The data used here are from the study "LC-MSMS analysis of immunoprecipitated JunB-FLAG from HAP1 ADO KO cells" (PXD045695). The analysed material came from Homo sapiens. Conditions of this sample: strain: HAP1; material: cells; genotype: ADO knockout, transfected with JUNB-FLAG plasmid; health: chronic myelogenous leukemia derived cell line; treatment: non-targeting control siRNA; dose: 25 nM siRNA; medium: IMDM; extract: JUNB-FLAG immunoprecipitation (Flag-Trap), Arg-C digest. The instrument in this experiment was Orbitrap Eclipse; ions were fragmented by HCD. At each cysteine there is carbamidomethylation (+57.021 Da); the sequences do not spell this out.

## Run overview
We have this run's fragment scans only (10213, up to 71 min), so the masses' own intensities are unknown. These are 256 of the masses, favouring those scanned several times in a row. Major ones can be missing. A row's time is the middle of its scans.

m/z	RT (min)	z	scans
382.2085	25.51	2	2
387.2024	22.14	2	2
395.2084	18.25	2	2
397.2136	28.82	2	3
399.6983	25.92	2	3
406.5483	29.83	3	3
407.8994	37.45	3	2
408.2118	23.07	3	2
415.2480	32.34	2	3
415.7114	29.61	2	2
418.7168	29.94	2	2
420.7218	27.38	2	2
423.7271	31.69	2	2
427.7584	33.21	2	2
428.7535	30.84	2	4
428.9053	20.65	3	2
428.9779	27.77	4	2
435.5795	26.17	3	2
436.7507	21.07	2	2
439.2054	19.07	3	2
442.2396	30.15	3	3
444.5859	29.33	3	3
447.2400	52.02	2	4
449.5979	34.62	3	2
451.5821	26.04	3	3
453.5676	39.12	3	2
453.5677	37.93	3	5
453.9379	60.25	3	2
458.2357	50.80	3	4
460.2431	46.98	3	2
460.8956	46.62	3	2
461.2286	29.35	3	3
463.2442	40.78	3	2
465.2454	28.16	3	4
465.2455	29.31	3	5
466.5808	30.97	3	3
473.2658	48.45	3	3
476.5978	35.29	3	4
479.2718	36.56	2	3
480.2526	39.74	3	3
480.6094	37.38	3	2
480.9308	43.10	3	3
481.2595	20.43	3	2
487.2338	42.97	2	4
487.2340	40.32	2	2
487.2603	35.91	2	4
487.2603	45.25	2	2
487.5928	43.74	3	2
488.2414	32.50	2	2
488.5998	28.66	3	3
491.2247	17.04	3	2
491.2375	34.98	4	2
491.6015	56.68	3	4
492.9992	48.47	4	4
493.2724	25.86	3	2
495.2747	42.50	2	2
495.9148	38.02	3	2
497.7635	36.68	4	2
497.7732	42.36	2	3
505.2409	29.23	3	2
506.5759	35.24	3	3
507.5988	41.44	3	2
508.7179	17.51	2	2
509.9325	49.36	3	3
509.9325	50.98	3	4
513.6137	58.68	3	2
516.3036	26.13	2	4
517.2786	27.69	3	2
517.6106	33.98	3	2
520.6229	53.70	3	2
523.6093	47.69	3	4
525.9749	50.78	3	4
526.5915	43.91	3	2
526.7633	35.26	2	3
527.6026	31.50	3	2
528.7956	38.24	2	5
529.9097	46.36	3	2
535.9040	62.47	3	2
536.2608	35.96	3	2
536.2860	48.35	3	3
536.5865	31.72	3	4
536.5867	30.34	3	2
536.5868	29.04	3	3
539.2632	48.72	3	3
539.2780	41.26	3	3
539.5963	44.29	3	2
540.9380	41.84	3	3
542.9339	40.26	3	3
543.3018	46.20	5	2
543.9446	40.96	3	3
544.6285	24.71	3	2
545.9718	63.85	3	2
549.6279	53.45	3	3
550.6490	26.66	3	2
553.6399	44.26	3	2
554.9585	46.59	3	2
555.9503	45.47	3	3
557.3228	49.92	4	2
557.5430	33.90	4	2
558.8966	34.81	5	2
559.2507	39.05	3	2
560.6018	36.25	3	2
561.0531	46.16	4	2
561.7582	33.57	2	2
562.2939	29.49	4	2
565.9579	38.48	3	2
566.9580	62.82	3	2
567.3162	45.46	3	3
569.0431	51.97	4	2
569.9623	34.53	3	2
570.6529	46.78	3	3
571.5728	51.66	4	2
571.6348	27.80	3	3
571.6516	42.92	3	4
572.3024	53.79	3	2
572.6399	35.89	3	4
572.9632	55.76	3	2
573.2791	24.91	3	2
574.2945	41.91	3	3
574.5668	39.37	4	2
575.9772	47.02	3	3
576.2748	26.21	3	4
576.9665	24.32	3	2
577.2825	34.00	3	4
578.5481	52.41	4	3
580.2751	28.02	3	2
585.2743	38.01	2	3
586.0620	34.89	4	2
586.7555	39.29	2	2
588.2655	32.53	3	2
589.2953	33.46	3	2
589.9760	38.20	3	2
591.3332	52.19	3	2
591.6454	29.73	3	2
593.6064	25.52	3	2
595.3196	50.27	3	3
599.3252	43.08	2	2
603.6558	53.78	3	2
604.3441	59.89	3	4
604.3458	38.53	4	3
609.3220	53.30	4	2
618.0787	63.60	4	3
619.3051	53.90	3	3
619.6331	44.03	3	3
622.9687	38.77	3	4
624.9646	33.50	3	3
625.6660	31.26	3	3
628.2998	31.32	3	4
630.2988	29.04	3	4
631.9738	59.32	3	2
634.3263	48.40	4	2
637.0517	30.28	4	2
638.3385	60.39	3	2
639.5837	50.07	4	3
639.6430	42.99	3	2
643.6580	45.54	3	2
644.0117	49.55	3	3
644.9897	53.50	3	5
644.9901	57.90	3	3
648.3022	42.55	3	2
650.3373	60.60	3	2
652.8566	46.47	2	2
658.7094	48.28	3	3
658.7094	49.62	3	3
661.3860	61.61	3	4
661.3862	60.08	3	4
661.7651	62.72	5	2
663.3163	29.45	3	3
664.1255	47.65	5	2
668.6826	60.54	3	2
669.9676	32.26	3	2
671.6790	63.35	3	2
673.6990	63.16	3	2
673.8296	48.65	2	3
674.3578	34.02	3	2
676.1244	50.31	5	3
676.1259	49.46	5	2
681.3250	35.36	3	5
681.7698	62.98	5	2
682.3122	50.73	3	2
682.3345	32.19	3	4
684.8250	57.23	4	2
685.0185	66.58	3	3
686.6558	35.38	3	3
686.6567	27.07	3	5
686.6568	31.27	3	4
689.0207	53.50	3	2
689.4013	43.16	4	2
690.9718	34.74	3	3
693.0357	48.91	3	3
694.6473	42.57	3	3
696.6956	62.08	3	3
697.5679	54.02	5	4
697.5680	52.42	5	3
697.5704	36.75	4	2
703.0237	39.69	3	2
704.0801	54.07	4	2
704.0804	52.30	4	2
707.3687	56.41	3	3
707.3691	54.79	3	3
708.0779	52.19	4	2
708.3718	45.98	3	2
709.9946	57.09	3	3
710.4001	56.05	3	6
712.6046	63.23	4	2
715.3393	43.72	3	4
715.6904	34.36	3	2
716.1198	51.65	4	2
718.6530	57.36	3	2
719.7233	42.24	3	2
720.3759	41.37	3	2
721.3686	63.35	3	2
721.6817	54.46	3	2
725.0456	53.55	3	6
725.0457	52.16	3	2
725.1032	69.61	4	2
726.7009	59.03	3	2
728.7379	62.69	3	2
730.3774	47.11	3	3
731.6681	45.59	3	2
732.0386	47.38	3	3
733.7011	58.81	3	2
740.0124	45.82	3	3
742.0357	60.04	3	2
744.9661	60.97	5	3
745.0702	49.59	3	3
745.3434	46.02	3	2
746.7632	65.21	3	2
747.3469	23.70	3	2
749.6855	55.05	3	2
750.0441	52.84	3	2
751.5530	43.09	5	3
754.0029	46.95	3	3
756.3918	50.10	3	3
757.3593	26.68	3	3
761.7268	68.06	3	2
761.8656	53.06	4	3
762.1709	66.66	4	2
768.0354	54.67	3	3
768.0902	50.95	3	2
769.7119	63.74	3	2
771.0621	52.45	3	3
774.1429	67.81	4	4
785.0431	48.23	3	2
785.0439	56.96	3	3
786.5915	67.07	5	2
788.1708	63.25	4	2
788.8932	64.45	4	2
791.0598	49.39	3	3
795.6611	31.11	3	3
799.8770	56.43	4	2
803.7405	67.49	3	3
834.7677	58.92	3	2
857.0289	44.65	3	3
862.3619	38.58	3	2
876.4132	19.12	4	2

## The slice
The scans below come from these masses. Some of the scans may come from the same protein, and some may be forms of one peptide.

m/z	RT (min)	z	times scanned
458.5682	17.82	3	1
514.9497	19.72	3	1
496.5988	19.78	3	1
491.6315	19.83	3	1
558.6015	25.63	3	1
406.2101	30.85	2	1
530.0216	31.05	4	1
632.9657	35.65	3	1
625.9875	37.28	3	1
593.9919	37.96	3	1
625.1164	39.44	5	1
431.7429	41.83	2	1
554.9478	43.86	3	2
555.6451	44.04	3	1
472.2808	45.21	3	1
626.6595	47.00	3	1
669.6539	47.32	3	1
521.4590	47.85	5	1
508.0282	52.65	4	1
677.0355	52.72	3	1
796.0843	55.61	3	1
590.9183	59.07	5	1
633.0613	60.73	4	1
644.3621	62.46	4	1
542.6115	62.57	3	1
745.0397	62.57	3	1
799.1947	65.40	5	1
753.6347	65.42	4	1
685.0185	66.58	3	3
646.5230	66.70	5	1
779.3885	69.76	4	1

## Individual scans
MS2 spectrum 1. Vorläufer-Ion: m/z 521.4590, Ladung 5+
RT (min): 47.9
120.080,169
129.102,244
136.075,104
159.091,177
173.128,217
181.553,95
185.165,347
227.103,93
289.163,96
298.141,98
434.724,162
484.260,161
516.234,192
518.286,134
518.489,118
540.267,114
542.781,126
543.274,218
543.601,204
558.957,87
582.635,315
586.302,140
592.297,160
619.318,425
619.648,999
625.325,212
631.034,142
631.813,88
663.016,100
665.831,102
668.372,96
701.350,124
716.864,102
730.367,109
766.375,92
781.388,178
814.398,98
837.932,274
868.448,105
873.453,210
Peak assignments:
120.080 imm(F)
159.091 imm(W)
173.128 a2
289.163 y2
298.141 internal PEA
434.724 y7^2+
484.260 y8^2+
540.267 y4
543.274 y14^3+
592.297 y10^2+
665.831 y11^2+
701.350 y12^2+
814.398 y14^2+
868.448 y7
Putative peptide: SLQKEGFWPEAFSEVAEKHNNR
How sure: high
Could also be: none in contention
From: Probable RNA-binding protein EIF1AD (EIF1AD, Q8N9N8)

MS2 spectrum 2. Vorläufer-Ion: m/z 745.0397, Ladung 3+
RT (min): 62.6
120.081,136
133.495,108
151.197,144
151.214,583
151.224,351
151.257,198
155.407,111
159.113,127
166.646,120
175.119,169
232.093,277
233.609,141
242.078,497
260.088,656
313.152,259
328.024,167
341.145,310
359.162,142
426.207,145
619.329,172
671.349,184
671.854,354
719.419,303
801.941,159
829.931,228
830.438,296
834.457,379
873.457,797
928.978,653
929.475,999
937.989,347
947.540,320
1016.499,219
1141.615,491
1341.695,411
Peak assignments: nothing assigned
Putative peptide: unidentified

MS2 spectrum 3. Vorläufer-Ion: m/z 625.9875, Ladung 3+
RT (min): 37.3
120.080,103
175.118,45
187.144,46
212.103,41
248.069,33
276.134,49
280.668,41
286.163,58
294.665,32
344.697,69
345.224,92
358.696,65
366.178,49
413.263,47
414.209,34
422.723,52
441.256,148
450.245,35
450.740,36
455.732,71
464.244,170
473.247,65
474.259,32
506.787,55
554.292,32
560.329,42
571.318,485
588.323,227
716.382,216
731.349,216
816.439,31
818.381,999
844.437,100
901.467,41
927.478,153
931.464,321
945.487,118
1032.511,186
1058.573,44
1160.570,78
Peak assignments:
120.080 imm(F)
175.118 y1
248.069 internal SC
276.134 internal FQ
286.163 y5^2+
294.665 b5^2+
345.224 y3
358.696 b6^2+
366.178 y6^2+
413.263 a4
414.209 b7-NH3^2+
422.723 b7^2+
441.256 b4
464.244 b8-H2O^2+
473.247 b8^2+
554.292 y5-NH3
560.329 a5
571.318 y5
588.323 b5
716.382 b6
731.349 y6
818.381 y7
844.437 b7
927.478 b8-H2O
931.464 y8
945.487 b8
1032.511 y9
1058.573 b9
1160.570 y10
Putative peptide: GRQVFQQTISCPEGLR
How sure: very high
Could also be: none in contention
From: Interferon regulatory factor 3 (IRF3, Q14653)

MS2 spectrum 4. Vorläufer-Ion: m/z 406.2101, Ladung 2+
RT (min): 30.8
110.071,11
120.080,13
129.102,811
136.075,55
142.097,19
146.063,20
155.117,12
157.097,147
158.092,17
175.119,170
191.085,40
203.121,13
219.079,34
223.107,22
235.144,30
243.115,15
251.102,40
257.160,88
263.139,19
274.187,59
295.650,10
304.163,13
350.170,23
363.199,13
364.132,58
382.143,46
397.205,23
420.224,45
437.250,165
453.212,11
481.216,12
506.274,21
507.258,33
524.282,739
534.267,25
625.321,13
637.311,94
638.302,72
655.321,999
Peak assignments:
129.102 a2
136.075 imm(Y)
157.097 b2
158.092 y1-NH3
175.119 y1
191.085 internal MS-CO
219.079 internal MS
223.107 internal SY-CO
235.144 internal YV-CO
251.102 internal SY
257.160 y2-NH3
263.139 internal YV
274.187 y2
350.170 internal SYV
364.132 internal MSY-H2O
382.143 internal MSY
397.205 precursor-H2O^2+
420.224 y3-NH3
437.250 y3
506.274 y4-H2O
507.258 y4-NH3
524.282 y4
655.321 y5
Putative peptide: GVMSYVR
How sure: very high
Could also be: none in contention
From: Interferon regulatory factor 3 (IRF3, Q14653)

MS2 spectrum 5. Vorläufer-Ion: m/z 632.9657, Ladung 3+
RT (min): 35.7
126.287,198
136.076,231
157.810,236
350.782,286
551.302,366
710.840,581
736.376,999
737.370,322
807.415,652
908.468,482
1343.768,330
Peak assignments:
551.302 y4
710.840 y13^2+
736.376 y6
737.370 y14-H2O^2+
807.415 y7
908.468 y8
Putative peptide: GSNFAPETGQTAGQFQTR
How sure: high
Could also be: none in contention
From: Aryl hydrocarbon receptor nuclear translocator (ARNT, P27540)

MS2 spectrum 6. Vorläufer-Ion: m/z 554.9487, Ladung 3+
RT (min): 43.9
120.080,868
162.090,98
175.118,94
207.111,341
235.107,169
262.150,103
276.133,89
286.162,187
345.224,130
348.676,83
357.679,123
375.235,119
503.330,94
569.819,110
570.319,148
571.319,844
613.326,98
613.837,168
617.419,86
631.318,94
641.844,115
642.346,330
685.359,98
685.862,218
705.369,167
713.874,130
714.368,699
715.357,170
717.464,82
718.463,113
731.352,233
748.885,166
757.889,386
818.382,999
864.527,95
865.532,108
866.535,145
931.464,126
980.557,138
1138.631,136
Compared with scan 3, the neutral mass is about 213.12 Da lighter. Shared peaks include scan 3's y1, y3, y5, y5^2+, y6, y7 and y8. Shifted by that mass: that scan's b7 to 631.318 (b5 here).
Peak assignments:
120.080 imm(F)
175.118 y1
276.133 internal FQ
286.162 y5^2+
345.224 y3
571.319 y5
631.318 b5
731.352 y6
818.382 y7
931.464 y8
Putative peptide: QVFQQTISCPEGLR
How sure: very high
Could also be: none in contention
From: Interferon regulatory factor 3 (IRF3, Q14653)

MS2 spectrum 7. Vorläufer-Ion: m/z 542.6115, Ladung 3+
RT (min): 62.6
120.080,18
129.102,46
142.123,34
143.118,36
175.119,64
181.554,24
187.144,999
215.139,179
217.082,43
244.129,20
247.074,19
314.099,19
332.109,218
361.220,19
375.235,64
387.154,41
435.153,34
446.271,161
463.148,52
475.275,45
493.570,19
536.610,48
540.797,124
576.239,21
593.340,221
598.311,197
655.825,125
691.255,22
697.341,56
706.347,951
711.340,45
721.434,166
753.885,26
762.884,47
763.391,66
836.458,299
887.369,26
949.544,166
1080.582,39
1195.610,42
Peak assignments:
120.080 imm(F)
175.119 y1
187.144 a2
215.139 b2
217.082 internal TD
244.129 internal DK
247.074 internal DM
314.099 internal TDD-H2O
332.109 internal TDD
361.220 y6^2+
375.235 y3
446.271 y4
463.148 internal TDDM
475.275 y8^2+
536.610 precursor-H2O^3+
540.797 y9^2+
593.340 y5
598.311 y10^2+
655.825 y11^2+
697.341 y12-H2O^2+
706.347 y12^2+
721.434 y6
753.885 y13-H2O^2+
762.884 y13^2+
763.391 y13^2+ 13C
836.458 y7
949.544 y8
1080.582 y9
1195.610 y10
Putative peptide: TLTDDMLDKFASIR
How sure: very high
Could also be: none in contention
From: Protein diaphanous homolog 3 (DIAPH3, Q9NSV4)

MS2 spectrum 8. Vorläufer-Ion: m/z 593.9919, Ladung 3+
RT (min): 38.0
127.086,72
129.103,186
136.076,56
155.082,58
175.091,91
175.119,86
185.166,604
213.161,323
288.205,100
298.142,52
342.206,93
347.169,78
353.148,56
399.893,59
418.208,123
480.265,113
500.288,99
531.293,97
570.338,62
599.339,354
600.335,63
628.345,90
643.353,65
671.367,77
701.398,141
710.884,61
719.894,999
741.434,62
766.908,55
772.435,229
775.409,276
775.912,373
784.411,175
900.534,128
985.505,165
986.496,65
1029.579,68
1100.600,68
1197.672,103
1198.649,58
Peak assignments:
127.086 internal PG-CO
155.082 internal PG
175.119 y1
185.166 a2
213.161 b2
298.142 internal PAE
342.206 b3
347.169 y3
418.208 y4
480.265 y15^3+
531.293 y5
599.339 y12^2+
671.367 y14^2+
701.398 y7
710.884 y15-H2O^2+
719.894 y15^2+
772.435 y8
775.409 y16-H2O^2+
775.912 y16-NH3^2+
784.411 y16^2+
900.534 y9
1029.579 y10
1100.600 y11
1197.672 y12
Putative peptide: LVEPGSPAEKAGLLAGDR
How sure: very high
Could also be: none in contention
From: Na(+)/H(+) exchange regulatory cofactor NHE-RF1 (NHERF1, O14745)

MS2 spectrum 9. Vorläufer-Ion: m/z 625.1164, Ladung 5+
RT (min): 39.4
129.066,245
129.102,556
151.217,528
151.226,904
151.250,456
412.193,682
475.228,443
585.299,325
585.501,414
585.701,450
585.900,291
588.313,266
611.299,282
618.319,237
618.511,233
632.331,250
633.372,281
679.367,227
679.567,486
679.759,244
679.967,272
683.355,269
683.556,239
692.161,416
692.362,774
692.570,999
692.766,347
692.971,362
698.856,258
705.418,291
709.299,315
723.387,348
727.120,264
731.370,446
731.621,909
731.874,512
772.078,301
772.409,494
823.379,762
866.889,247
Peak assignments: nothing assigned
Putative peptide: none found

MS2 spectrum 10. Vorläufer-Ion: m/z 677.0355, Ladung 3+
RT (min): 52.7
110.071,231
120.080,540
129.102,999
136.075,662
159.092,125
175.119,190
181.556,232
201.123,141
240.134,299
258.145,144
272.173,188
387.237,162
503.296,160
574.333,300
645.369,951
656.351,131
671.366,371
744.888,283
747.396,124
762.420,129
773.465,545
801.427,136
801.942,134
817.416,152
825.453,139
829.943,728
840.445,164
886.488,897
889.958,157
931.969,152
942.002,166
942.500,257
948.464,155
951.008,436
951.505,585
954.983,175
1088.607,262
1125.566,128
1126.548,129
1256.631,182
Peak assignments:
175.119 y1
201.123 internal SL
240.134 b2-H2O
258.145 b2
387.237 y7^2+
503.296 y4
574.333 y5
645.369 y6
656.351 b6
671.366 precursor-NH3^3+
744.888 y14^2+
773.465 y7
801.427 y15^2+
829.943 y16^2+
886.488 y17^2+
942.002 y18-H2O^2+
942.500 y18-NH3^2+
951.008 y18^2+
951.505 y18^2+ 13C
1088.607 y10
1126.548 b11-NH3
1256.631 b12
Putative peptide: KELGLDEGVDSLKAAIQSR
How sure: very high
Could also be: none in contention
From: DnaJ homolog subfamily C member 9 (DNAJC9, Q8WXX5)

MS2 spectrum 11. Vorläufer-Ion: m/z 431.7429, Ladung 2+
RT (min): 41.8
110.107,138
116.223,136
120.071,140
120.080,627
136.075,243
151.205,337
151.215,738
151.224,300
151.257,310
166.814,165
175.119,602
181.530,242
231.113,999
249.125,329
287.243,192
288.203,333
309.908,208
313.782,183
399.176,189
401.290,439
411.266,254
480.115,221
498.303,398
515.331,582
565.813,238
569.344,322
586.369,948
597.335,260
Peak assignments:
120.080 imm(F)
175.119 y1
249.125 a2
288.203 y2
401.290 y3
498.303 y4-NH3
515.331 y4
569.344 y5-NH3
586.369 y5
Putative peptide: EFANLIR
How sure: very high
Could also be: none in contention
From: Transmembrane and coiled-coil domain protein 3 (TMCC3, Q9ULS5)

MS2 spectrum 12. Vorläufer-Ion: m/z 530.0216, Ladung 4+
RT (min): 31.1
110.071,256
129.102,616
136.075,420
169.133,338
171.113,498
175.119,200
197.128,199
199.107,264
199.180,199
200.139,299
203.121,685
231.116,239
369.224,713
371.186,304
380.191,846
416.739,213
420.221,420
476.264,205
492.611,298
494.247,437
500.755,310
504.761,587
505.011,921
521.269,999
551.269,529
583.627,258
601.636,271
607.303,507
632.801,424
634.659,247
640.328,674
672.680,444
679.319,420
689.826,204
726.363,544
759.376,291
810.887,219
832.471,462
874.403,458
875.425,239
Peak assignments:
110.071 imm(H)
136.075 imm(Y)
169.133 internal PV-CO
171.113 a2
175.119 y1
197.128 internal PV
199.107 b2
200.139 internal AK
371.186 y7-H2O^2+
380.191 y7^2+
420.221 y4
494.247 y9^2+
504.761 y18^4+
505.011 y18^4+ 13C
521.269 y5
551.269 y10^2+
583.627 y15^3+
607.303 y16^3+
632.801 y11^2+
640.328 y17^3+
672.680 y18^3+
689.826 y12^2+
759.376 y7
810.887 y14^2+
874.403 y8
Putative peptide: TPVAKELNYNLDTHTSTGR
How sure: very high
Could also be: none in contention
From: Protein diaphanous homolog 3 (DIAPH3, Q9NSV4)

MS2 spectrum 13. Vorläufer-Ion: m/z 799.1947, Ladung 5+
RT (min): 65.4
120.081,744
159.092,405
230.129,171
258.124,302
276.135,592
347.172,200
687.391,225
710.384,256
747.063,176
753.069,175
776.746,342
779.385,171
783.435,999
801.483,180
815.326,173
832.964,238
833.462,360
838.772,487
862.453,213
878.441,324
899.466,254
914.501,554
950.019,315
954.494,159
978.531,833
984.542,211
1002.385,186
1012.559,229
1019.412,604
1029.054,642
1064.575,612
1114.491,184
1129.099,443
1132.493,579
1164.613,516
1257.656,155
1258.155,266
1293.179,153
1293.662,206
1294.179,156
Peak assignments:
120.081 imm(F)
159.092 imm(W)
230.129 internal AW-CO
258.124 internal AW
276.135 internal FQ
347.172 internal FQA
687.391 y5
753.069 y20^3+
776.746 y21^3+
783.435 y13^2+
815.326 b7
832.964 y14^2+
833.462 y14^2+ 13C
838.772 y22^3+
862.453 y23^3+
914.501 y15^2+
950.019 y16^2+
978.531 y17^2+
1002.385 b9-NH3
1012.559 y8
1019.412 b9
1029.054 y18^2+
1064.575 y19^2+
1114.491 b10-H2O
1129.099 y20^2+
1132.493 b10
1164.613 y21^2+
1257.656 y22^2+
1258.155 y22^2+ 13C
1293.179 y23^2+
Putative peptide: QDAQQEDFGIFQAWAEATGAYVPGRDKPDLPTWKR
How sure: high
Could also be: none in contention
From: Interferon regulatory factor 3 (IRF3, Q14653)

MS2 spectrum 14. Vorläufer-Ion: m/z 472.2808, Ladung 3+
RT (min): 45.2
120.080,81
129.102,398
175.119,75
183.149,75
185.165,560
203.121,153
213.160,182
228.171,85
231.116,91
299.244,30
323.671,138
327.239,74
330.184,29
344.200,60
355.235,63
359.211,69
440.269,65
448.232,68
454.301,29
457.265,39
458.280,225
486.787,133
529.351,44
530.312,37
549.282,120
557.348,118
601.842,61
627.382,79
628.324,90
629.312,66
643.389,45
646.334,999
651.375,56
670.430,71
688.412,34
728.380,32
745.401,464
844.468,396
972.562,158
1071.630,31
Peak assignments:
175.119 y1
185.165 a2
203.121 internal VM-CO
213.160 b2
228.171 internal VK
231.116 internal VM
323.671 y5^2+
327.239 internal VKV
330.184 internal VMV
344.200 b3
359.211 internal MVK
448.232 y3
458.280 internal VMVK
486.787 y8^2+
549.282 y4
601.842 y10^2+
628.324 y5-H2O
629.312 y5-NH3
646.334 y5
651.375 y11^2+
670.430 b6
728.380 y6-NH3
745.401 y6
844.468 y7
972.562 y8
1071.630 y9
Putative peptide: LVMVKVVPTCLR
How sure: very high
Could also be: none in contention
From: Interferon regulatory factor 3 (IRF3, Q14653)

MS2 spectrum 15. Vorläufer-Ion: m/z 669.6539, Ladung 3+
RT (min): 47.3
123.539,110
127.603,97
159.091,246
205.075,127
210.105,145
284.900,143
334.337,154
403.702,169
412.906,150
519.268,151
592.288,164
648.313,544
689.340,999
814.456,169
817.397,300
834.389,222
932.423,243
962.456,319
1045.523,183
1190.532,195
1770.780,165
Peak assignments:
159.091 imm(W)
519.268 b5
592.288 y5
648.313 b6
689.340 y6
817.397 y7
834.389 b7
932.423 y8
962.456 b8
1045.523 y9
Putative peptide: GYRAAEWQLDQPSWSGR
How sure: very high
Could also be: none in contention
From: Adaptin ear-binding coat-associated protein 2 (NECAP2, Q9NVZ3)

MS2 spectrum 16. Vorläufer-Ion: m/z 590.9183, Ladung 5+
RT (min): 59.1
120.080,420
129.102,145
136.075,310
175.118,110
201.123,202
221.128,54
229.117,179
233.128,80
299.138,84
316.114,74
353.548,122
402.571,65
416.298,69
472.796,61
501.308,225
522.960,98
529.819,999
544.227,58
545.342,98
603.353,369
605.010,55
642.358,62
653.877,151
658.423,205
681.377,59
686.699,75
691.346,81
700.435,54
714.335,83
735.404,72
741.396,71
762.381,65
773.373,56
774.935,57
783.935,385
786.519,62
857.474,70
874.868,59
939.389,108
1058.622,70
Peak assignments:
120.080 imm(F)
175.118 y1
605.010 y17^3+
681.377 y19^3+
691.346 b6
700.435 y6
762.381 b7
857.474 y16^2+
Putative peptide: KTCTTVAFTQVNSEDKGALAKLVEAIR
How sure: high
Could also be: none in contention
From: Large ribosomal subunit protein eL8 (RPL7A, P62424)

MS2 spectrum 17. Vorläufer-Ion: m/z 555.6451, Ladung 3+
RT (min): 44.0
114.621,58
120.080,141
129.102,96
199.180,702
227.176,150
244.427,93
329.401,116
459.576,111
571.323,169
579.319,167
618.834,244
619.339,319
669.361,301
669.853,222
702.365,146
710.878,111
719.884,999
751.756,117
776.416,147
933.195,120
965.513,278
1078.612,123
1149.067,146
Peak assignments:
199.180 a2
227.176 b2
579.319 y4
618.834 y10^2+
619.339 y10^2+ 13C
669.361 y11^2+
710.878 y12-H2O^2+
719.884 y12^2+
776.416 y13^2+
965.513 y7
Putative peptide: LLTTGTIEEKIYQR
How sure: high
Could also be: none in contention
From: DNA repair and recombination protein RAD54B (RAD54B, Q9Y620)

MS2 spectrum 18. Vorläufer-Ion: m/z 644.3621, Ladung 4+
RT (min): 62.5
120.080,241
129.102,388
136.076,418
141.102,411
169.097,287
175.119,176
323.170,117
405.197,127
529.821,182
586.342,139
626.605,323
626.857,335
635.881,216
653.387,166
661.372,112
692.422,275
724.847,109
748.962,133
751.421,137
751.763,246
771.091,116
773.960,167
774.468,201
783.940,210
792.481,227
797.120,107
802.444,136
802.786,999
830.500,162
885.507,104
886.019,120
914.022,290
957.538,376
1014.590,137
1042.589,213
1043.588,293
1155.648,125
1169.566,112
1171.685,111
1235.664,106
Peak assignments:
141.102 a2
169.097 b2
175.119 y1
323.170 b4
586.342 y9^2+
626.605 y24^4+
626.857 y24^4+ 13C
635.881 y10^2+
661.372 b8
692.422 y11^2+
748.962 y12^2+
751.421 y21^3+
792.481 y13^2+
802.444 y6
802.786 y23^3+
885.507 y15^2+
914.022 y16^2+
957.538 y17^2+
1042.589 y19^2+
1043.588 y8
1171.685 y9
Putative peptide: APPGPAGLSGGESLLVKQIEEQIKR
How sure: very high
Could also be: none in contention
From: Striatin-4 (STRN4, Q9NRL3)

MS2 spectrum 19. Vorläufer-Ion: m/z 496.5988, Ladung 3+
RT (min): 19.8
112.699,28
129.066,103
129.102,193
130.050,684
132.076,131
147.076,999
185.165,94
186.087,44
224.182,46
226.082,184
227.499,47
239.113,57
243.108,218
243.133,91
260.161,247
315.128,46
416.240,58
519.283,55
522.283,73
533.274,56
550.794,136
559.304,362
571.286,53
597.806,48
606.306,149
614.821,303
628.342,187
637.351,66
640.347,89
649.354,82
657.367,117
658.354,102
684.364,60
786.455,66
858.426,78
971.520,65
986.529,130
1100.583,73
Peak assignments:
129.066 y1-H2O
130.050 y1-NH3
147.076 y1
186.087 internal GQ
226.082 b2-NH3
243.108 b2
243.133 y2-NH3
260.161 y2
522.283 b10^2+
550.794 b11^2+
559.304 y11^2+
606.306 b12-NH3^2+
614.821 b12^2+
640.347 b6-H2O
658.354 b6
786.455 b7
1100.583 b11
Putative peptide: NQKSSLKGAEGQLQ
How sure: very high
Could also be: none in contention
From: Ribosome biogenesis protein BMS1 homolog (BMS1, Q14692)

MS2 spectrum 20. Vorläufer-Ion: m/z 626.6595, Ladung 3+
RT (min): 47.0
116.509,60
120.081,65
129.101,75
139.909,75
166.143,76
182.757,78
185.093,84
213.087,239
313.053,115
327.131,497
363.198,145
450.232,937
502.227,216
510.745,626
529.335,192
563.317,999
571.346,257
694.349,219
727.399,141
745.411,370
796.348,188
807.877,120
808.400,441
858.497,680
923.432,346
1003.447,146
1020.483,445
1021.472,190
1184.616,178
Peak assignments:
185.093 internal PD-CO
213.087 internal PD
327.131 internal PDN
363.198 y3
450.232 y4
502.227 y9-NH3^2+
510.745 y9^2+
529.335 b5
563.317 y5
694.349 y6
727.399 b7-H2O
745.411 b7
808.400 y7
858.497 b8
923.432 y8
1003.447 y9-NH3
1020.483 y9
1184.616 b11
Putative peptide: STVKISELPDNMLSTSR
How sure: very high
Could also be: none in contention
From: MAX gene-associated protein (MGA, Q8IWI9)

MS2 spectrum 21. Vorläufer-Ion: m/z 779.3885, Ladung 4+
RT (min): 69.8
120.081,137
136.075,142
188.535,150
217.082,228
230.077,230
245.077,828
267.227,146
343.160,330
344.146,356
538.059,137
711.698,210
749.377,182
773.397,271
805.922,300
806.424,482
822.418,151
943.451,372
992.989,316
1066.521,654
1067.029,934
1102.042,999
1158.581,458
Peak assignments:
120.081 imm(F)
136.075 imm(Y)
217.082 a2
230.077 internal DN
245.077 b2
343.160 internal LDN
344.146 b3
749.377 y12^2+
805.922 y13^2+
806.424 y13^2+ 13C
943.451 y15^2+
992.989 y16^2+
1066.521 y17^2+
1067.029 y17^2+ 13C
1102.042 y18^2+
1158.581 y19^2+
Putative peptide: DEVLDNLLAFVCDIRPEIHENYRING
How sure: high
Could also be: none in contention
From: V-type proton ATPase subunit G 1 (ATP6V1G1, O75348)

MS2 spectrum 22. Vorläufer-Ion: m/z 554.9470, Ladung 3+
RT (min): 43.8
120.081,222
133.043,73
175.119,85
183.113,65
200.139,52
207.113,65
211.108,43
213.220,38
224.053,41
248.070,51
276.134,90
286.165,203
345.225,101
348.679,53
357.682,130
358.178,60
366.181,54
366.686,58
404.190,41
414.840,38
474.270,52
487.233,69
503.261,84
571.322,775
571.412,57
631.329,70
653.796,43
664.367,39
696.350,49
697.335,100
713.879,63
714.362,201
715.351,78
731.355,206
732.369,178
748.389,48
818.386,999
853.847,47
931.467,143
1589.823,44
Same precursor as scan 6 and at about the same time. The peaks in common include scan 6's b5, y1, y3, y5, y5^2+, y6, y7 and y8.
Peak assignments:
120.081 imm(F)
133.043 imm(C(cam))
175.119 y1
200.139 a2
211.108 b2-NH3
248.070 internal SC
276.134 internal FQ
286.165 y5^2+
345.225 y3
358.178 b3-NH3
366.181 y6^2+
474.270 y4
503.261 b4
571.322 y5
631.329 b5
714.362 b6-H2O
715.351 b6-NH3
731.355 y6
732.369 b6
818.386 y7
931.467 y8
Putative peptide: QVFQQTISCPEGLR
How sure: very high
Could also be: none in contention
From: Interferon regulatory factor 3 (IRF3, Q14653)

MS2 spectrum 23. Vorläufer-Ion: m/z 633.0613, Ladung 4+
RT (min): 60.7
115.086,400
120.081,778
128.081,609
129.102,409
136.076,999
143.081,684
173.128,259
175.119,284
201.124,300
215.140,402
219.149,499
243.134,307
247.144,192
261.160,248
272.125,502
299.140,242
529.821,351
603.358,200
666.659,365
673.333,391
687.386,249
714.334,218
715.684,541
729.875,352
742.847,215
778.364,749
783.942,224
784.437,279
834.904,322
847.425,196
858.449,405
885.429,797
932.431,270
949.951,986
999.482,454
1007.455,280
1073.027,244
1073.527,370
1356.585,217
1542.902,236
Peak assignments:
115.086 a2
120.081 imm(F)
136.076 imm(Y)
143.081 b2
175.119 y1
215.140 internal TI
219.149 internal FV-CO
243.134 internal EL
247.144 internal FV
261.160 internal LF
272.125 b3
666.659 y17^3+
687.386 y6
715.684 y18^3+
742.847 y12^2+
778.364 y13^2+
834.904 y14^2+
847.425 y7
885.429 y15^2+
949.951 y16^2+
999.482 y17^2+
1007.455 y8
1073.027 y18^2+
1073.527 y18^2+ 13C
1356.585 y11
Putative peptide: AAELFVETIAKDAYCCAQQGKR
How sure: very high
Could also be: none in contention
From: DNA polymerase epsilon subunit 4 (POLE4, Q9NR33)

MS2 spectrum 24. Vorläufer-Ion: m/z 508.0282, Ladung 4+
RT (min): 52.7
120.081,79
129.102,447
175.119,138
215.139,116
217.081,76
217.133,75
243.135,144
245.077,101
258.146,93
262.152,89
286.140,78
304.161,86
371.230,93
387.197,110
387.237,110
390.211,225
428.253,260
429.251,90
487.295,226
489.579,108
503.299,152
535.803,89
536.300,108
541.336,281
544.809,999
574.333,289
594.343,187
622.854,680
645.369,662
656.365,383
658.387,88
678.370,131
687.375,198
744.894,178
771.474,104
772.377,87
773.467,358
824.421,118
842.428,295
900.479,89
The same neutral mass as scan 10, at another charge and at about the same time. Shared peaks include scan 10's b6, y1, y4, y5, y6, y7, y7^2+ and y14^2+.
Peak assignments:
175.119 y1
215.139 internal EL-CO
217.081 internal DE-CO
243.135 internal EL
245.077 internal DE
258.146 b2
262.152 y2
286.140 internal GLD
371.230 b3
387.237 y7^2+
390.211 y3
428.253 b4
487.295 y9^2+
503.299 y4
535.803 y10-H2O^2+
536.300 y10-NH3^2+
541.336 b5
544.809 y10^2+
574.333 y5
594.343 y11^2+
622.854 y12^2+
645.369 y6
656.365 b6
678.370 y13-H2O^2+
687.375 y13^2+
744.894 y14^2+
773.467 y7
824.421 b8-H2O
842.428 b8
Putative peptide: KELGLDEGVDSLKAAIQSR
How sure: very high
Could also be: none in contention
From: DnaJ homolog subfamily C member 9 (DNAJC9, Q8WXX5)

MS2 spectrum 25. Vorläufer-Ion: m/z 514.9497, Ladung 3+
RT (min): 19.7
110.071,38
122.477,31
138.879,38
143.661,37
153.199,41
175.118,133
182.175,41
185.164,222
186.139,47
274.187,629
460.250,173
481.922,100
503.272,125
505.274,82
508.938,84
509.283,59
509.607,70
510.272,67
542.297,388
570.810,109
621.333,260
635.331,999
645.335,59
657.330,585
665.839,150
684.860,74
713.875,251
Peak assignments:
175.118 y1
185.164 a2
274.187 y2
460.250 y4
481.922 y13^3+
508.938 precursor-H2O^3+
542.297 b10^2+
570.810 b11^2+
635.331 b12^2+
657.330 y12-NH3^2+
665.839 y12^2+
684.860 b13^2+
713.875 y13-NH3^2+
Putative peptide: VLGVRREASDGEVR
How sure: high
Could also be: none in contention
From: DnaJ homolog subfamily C member 9 (DNAJC9, Q8WXX5)

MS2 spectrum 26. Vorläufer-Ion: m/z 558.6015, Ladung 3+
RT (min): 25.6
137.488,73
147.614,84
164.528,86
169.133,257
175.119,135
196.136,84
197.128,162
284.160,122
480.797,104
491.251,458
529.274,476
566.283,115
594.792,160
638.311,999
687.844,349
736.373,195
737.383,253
Peak assignments:
169.133 internal PV-CO
175.119 y1
197.128 internal PV
284.160 internal PVS
491.251 y14^3+
529.274 y10^2+
594.792 y11^2+
638.311 y12^2+
687.844 y13^2+
736.373 y14^2+
Putative peptide: SDPVSMPGSSRPVSDR
How sure: high
Could also be: none in contention
From: BCAS3 microtubule associated cell migration factor (BCAS3, Q9H6U6)

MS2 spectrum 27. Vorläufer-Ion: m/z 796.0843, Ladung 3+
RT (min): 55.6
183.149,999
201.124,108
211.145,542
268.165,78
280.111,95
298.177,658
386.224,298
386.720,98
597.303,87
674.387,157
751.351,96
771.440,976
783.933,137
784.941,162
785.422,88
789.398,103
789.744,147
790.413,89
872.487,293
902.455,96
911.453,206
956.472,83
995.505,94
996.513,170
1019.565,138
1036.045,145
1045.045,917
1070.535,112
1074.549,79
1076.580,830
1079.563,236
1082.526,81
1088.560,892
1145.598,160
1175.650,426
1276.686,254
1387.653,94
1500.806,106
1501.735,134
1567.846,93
Peak assignments: nothing assigned
Putative peptide: unassigned

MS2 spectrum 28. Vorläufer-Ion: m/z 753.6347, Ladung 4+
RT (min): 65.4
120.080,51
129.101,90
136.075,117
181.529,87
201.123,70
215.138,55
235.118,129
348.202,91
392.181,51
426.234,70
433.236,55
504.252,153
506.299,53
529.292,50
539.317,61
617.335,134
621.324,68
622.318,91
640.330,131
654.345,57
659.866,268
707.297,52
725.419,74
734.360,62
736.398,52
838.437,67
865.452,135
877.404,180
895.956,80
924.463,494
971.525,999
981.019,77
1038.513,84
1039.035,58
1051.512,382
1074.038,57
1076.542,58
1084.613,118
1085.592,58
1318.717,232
Peak assignments:
136.075 imm(Y)
235.118 internal PH
348.202 internal LPH
392.181 internal LYD
433.236 b7^2+
504.252 y4
506.299 b4
617.335 y5
621.324 b5
654.345 y18^3+
659.866 y12^2+
734.360 b6-H2O
838.437 y15^2+
865.452 b7
895.956 y16^2+
924.463 y17^2+
971.525 y9
981.019 y18^2+
1038.513 y19^2+
1051.512 b9
1074.038 y20^2+
1084.613 y10
1318.717 y12
Putative peptide: TKLYDMIADLGDDELPHIPSGIINQSR
How sure: very high
Could also be: none in contention
From: Striatin-3 (STRN3, Q13033)

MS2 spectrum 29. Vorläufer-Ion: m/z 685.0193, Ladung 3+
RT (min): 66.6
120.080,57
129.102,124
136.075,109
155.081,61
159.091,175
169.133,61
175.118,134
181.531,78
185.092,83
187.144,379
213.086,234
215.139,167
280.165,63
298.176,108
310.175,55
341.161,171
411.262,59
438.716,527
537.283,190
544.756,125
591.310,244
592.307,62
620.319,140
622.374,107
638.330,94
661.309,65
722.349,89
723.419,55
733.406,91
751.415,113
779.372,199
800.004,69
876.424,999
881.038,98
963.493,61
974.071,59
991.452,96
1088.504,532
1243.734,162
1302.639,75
Peak assignments:
155.081 internal PG
159.091 imm(W)
175.118 y1
185.092 internal PD-CO
187.144 a2
213.086 internal PD
215.139 b2
280.165 internal PVT-H2O
298.176 internal PVT
341.161 internal PGW
411.262 internal PVTL
438.716 y8^2+
537.283 b5-H2O
544.756 y10^2+
591.310 y5
638.330 internal PGWPVT
722.349 y6
723.419 a7
733.406 b7-H2O
751.415 b7
779.372 y7
876.424 y8
991.452 y9
1088.504 y10
1302.639 y12
Putative peptide: TLPGWPVTLPDPGMSLTDR
How sure: very high
Could also be: none in contention
From: Interferon regulatory factor 3 (IRF3, Q14653)

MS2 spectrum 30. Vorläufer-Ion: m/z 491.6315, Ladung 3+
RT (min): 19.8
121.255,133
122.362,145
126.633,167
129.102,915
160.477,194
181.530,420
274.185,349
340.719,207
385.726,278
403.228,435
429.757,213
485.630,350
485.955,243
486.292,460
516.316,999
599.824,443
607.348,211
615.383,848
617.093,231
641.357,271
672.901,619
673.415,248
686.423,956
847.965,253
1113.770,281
Peak assignments:
274.185 y2
385.726 b7-NH3^2+
403.228 y3
429.757 b8^2+
485.630 precursor-H2O^3+
485.955 precursor-NH3^3+
516.316 y4
615.383 y5
672.901 y12^2+
686.423 y6
Putative peptide: KSSKEKVAVLEVR
How sure: very high
Could also be: none in contention
From: MAX gene-associated protein (MGA, Q8IWI9)

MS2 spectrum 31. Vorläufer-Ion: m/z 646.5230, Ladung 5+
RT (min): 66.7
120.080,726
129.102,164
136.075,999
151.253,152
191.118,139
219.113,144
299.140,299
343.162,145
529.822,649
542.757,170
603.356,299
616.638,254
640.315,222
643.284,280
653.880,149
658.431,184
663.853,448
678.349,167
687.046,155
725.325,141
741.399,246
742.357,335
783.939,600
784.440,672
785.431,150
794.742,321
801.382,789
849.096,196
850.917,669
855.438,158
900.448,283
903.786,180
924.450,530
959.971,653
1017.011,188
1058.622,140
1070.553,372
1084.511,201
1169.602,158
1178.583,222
Peak assignments:
120.080 imm(F)
136.075 imm(Y)
191.118 internal AF-CO
219.113 internal AF
343.162 internal LDN
542.757 b9^2+
616.638 y14^3+
640.315 y15^3+
643.284 b5
663.853 y10^2+
725.325 b6-NH3
742.357 b6
801.382 y12^2+
850.917 y13^2+
855.438 b7
924.450 y14^2+
959.971 y15^2+
1084.511 b9
1178.583 y19-H2O^2+
Putative peptide: QNRDEVLDNLLAFVCDIRPEIHENYR
How sure: high
Could also be: none in contention
From: V-type proton ATPase subunit G 1 (ATP6V1G1, O75348)

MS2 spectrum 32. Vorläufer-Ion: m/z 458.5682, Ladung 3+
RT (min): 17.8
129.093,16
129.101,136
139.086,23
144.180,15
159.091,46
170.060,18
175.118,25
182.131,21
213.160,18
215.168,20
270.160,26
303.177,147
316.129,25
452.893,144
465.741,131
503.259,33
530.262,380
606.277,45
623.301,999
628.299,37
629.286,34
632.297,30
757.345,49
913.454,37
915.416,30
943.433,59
Peak assignments:
159.091 imm(W)
175.118 y1
303.177 y2
316.129 internal WE
452.893 precursor-NH3^3+
465.741 y8^2+
503.259 y4
530.262 y9^2+
623.301 y10^2+
632.297 y5
913.454 y8-NH3
Putative peptide: KWEAAREAEQR
How sure: very high
Could also be: none in contention
From: HLA class I histocompatibility antigen, B alpha chain (HLA-B, P01889)

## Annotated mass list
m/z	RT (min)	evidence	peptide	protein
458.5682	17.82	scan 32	KWEAAREAEQR	HLA-B
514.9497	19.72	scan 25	VLGVRREASDGEVR	DNAJC9
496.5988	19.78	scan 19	NQKSSLKGAEGQLQ	BMS1
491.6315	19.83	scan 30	KSSKEKVAVLEVR	MGA
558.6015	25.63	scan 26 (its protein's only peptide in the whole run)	SDPVSMPGSSRPVSDR	BCAS3 (rests on one peptide)
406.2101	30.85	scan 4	GVMSYVR	IRF3
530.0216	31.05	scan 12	TPVAKELNYNLDTHTSTGR	DIAPH3
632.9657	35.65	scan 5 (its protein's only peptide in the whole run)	GSNFAPETGQTAGQFQTR	ARNT (rests on one peptide)
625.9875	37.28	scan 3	GRQVFQQTISCPEGLR	IRF3
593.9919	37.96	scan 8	LVEPGSPAEKAGLLAGDR	NHERF1
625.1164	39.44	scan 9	unassigned	-
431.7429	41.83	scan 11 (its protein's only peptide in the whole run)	EFANLIR	TMCC3 (rests on one peptide)
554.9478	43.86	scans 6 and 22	QVFQQTISCPEGLR	IRF3
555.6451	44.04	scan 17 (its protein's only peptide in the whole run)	LLTTGTIEEKIYQR	RAD54B (rests on one peptide)
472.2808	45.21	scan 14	LVMVKVVPTCLR	IRF3
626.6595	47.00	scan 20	STVKISELPDNMLSTSR	MGA
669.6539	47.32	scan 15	GYRAAEWQLDQPSWSGR	NECAP2
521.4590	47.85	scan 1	SLQKEGFWPEAFSEVAEKHNNR	EIF1AD
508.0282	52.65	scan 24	KELGLDEGVDSLKAAIQSR	DNAJC9
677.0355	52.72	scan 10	KELGLDEGVDSLKAAIQSR	DNAJC9
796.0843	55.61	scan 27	unassigned	-
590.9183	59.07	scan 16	KTCTTVAFTQVNSEDKGALAKLVEAIR	RPL7A
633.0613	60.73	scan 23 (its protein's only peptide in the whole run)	AAELFVETIAKDAYCCAQQGKR	POLE4 (rests on one peptide)
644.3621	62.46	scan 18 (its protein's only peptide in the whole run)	APPGPAGLSGGESLLVKQIEEQIKR	STRN4 (rests on one peptide)
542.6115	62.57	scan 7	TLTDDMLDKFASIR	DIAPH3
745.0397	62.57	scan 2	unassigned	-
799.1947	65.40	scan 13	QDAQQEDFGIFQAWAEATGAYVPGRDKPDLPTWKR	IRF3
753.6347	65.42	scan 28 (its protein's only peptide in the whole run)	TKLYDMIADLGDDELPHIPSGIINQSR	STRN3 (rests on one peptide)
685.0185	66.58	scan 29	TLPGWPVTLPDPGMSLTDR	IRF3
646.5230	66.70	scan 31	QNRDEVLDNLLAFVCDIRPEIHENYR	ATP6V1G1
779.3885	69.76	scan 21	DEVLDNLLAFVCDIRPEIHENYRING	ATP6V1G1

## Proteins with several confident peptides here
- Scans 3, 4, 6, 13, 14, 22 and 29: 6 peptides of Interferon regulatory factor 3 (IRF3, Q14653). These scans cover residues 44-78, 212-227, 237-262 and 362-373 of its 427 residues.
- Scans 7 and 12: 2 peptides of Protein diaphanous homolog 3 (DIAPH3, Q9NSV4). These scans cover residues 66-79 and 1130-1148 of its 1193 residues.
- Scans 10, 24 and 25: 2 peptides of DnaJ homolog subfamily C member 9 (DNAJC9, Q8WXX5). These scans cover residues 19-32 and 205-223 of its 260 residues.
- Scans 20 and 30: 2 peptides of MAX gene-associated protein (MGA, Q8IWI9). These scans cover residues 479-495 and 2075-2087 of its 3065 residues.
- Scans 21 and 31: 2 peptides of V-type proton ATPase subunit G 1 (ATP6V1G1, O75348). These scans cover residues 90-118 of its 118 residues.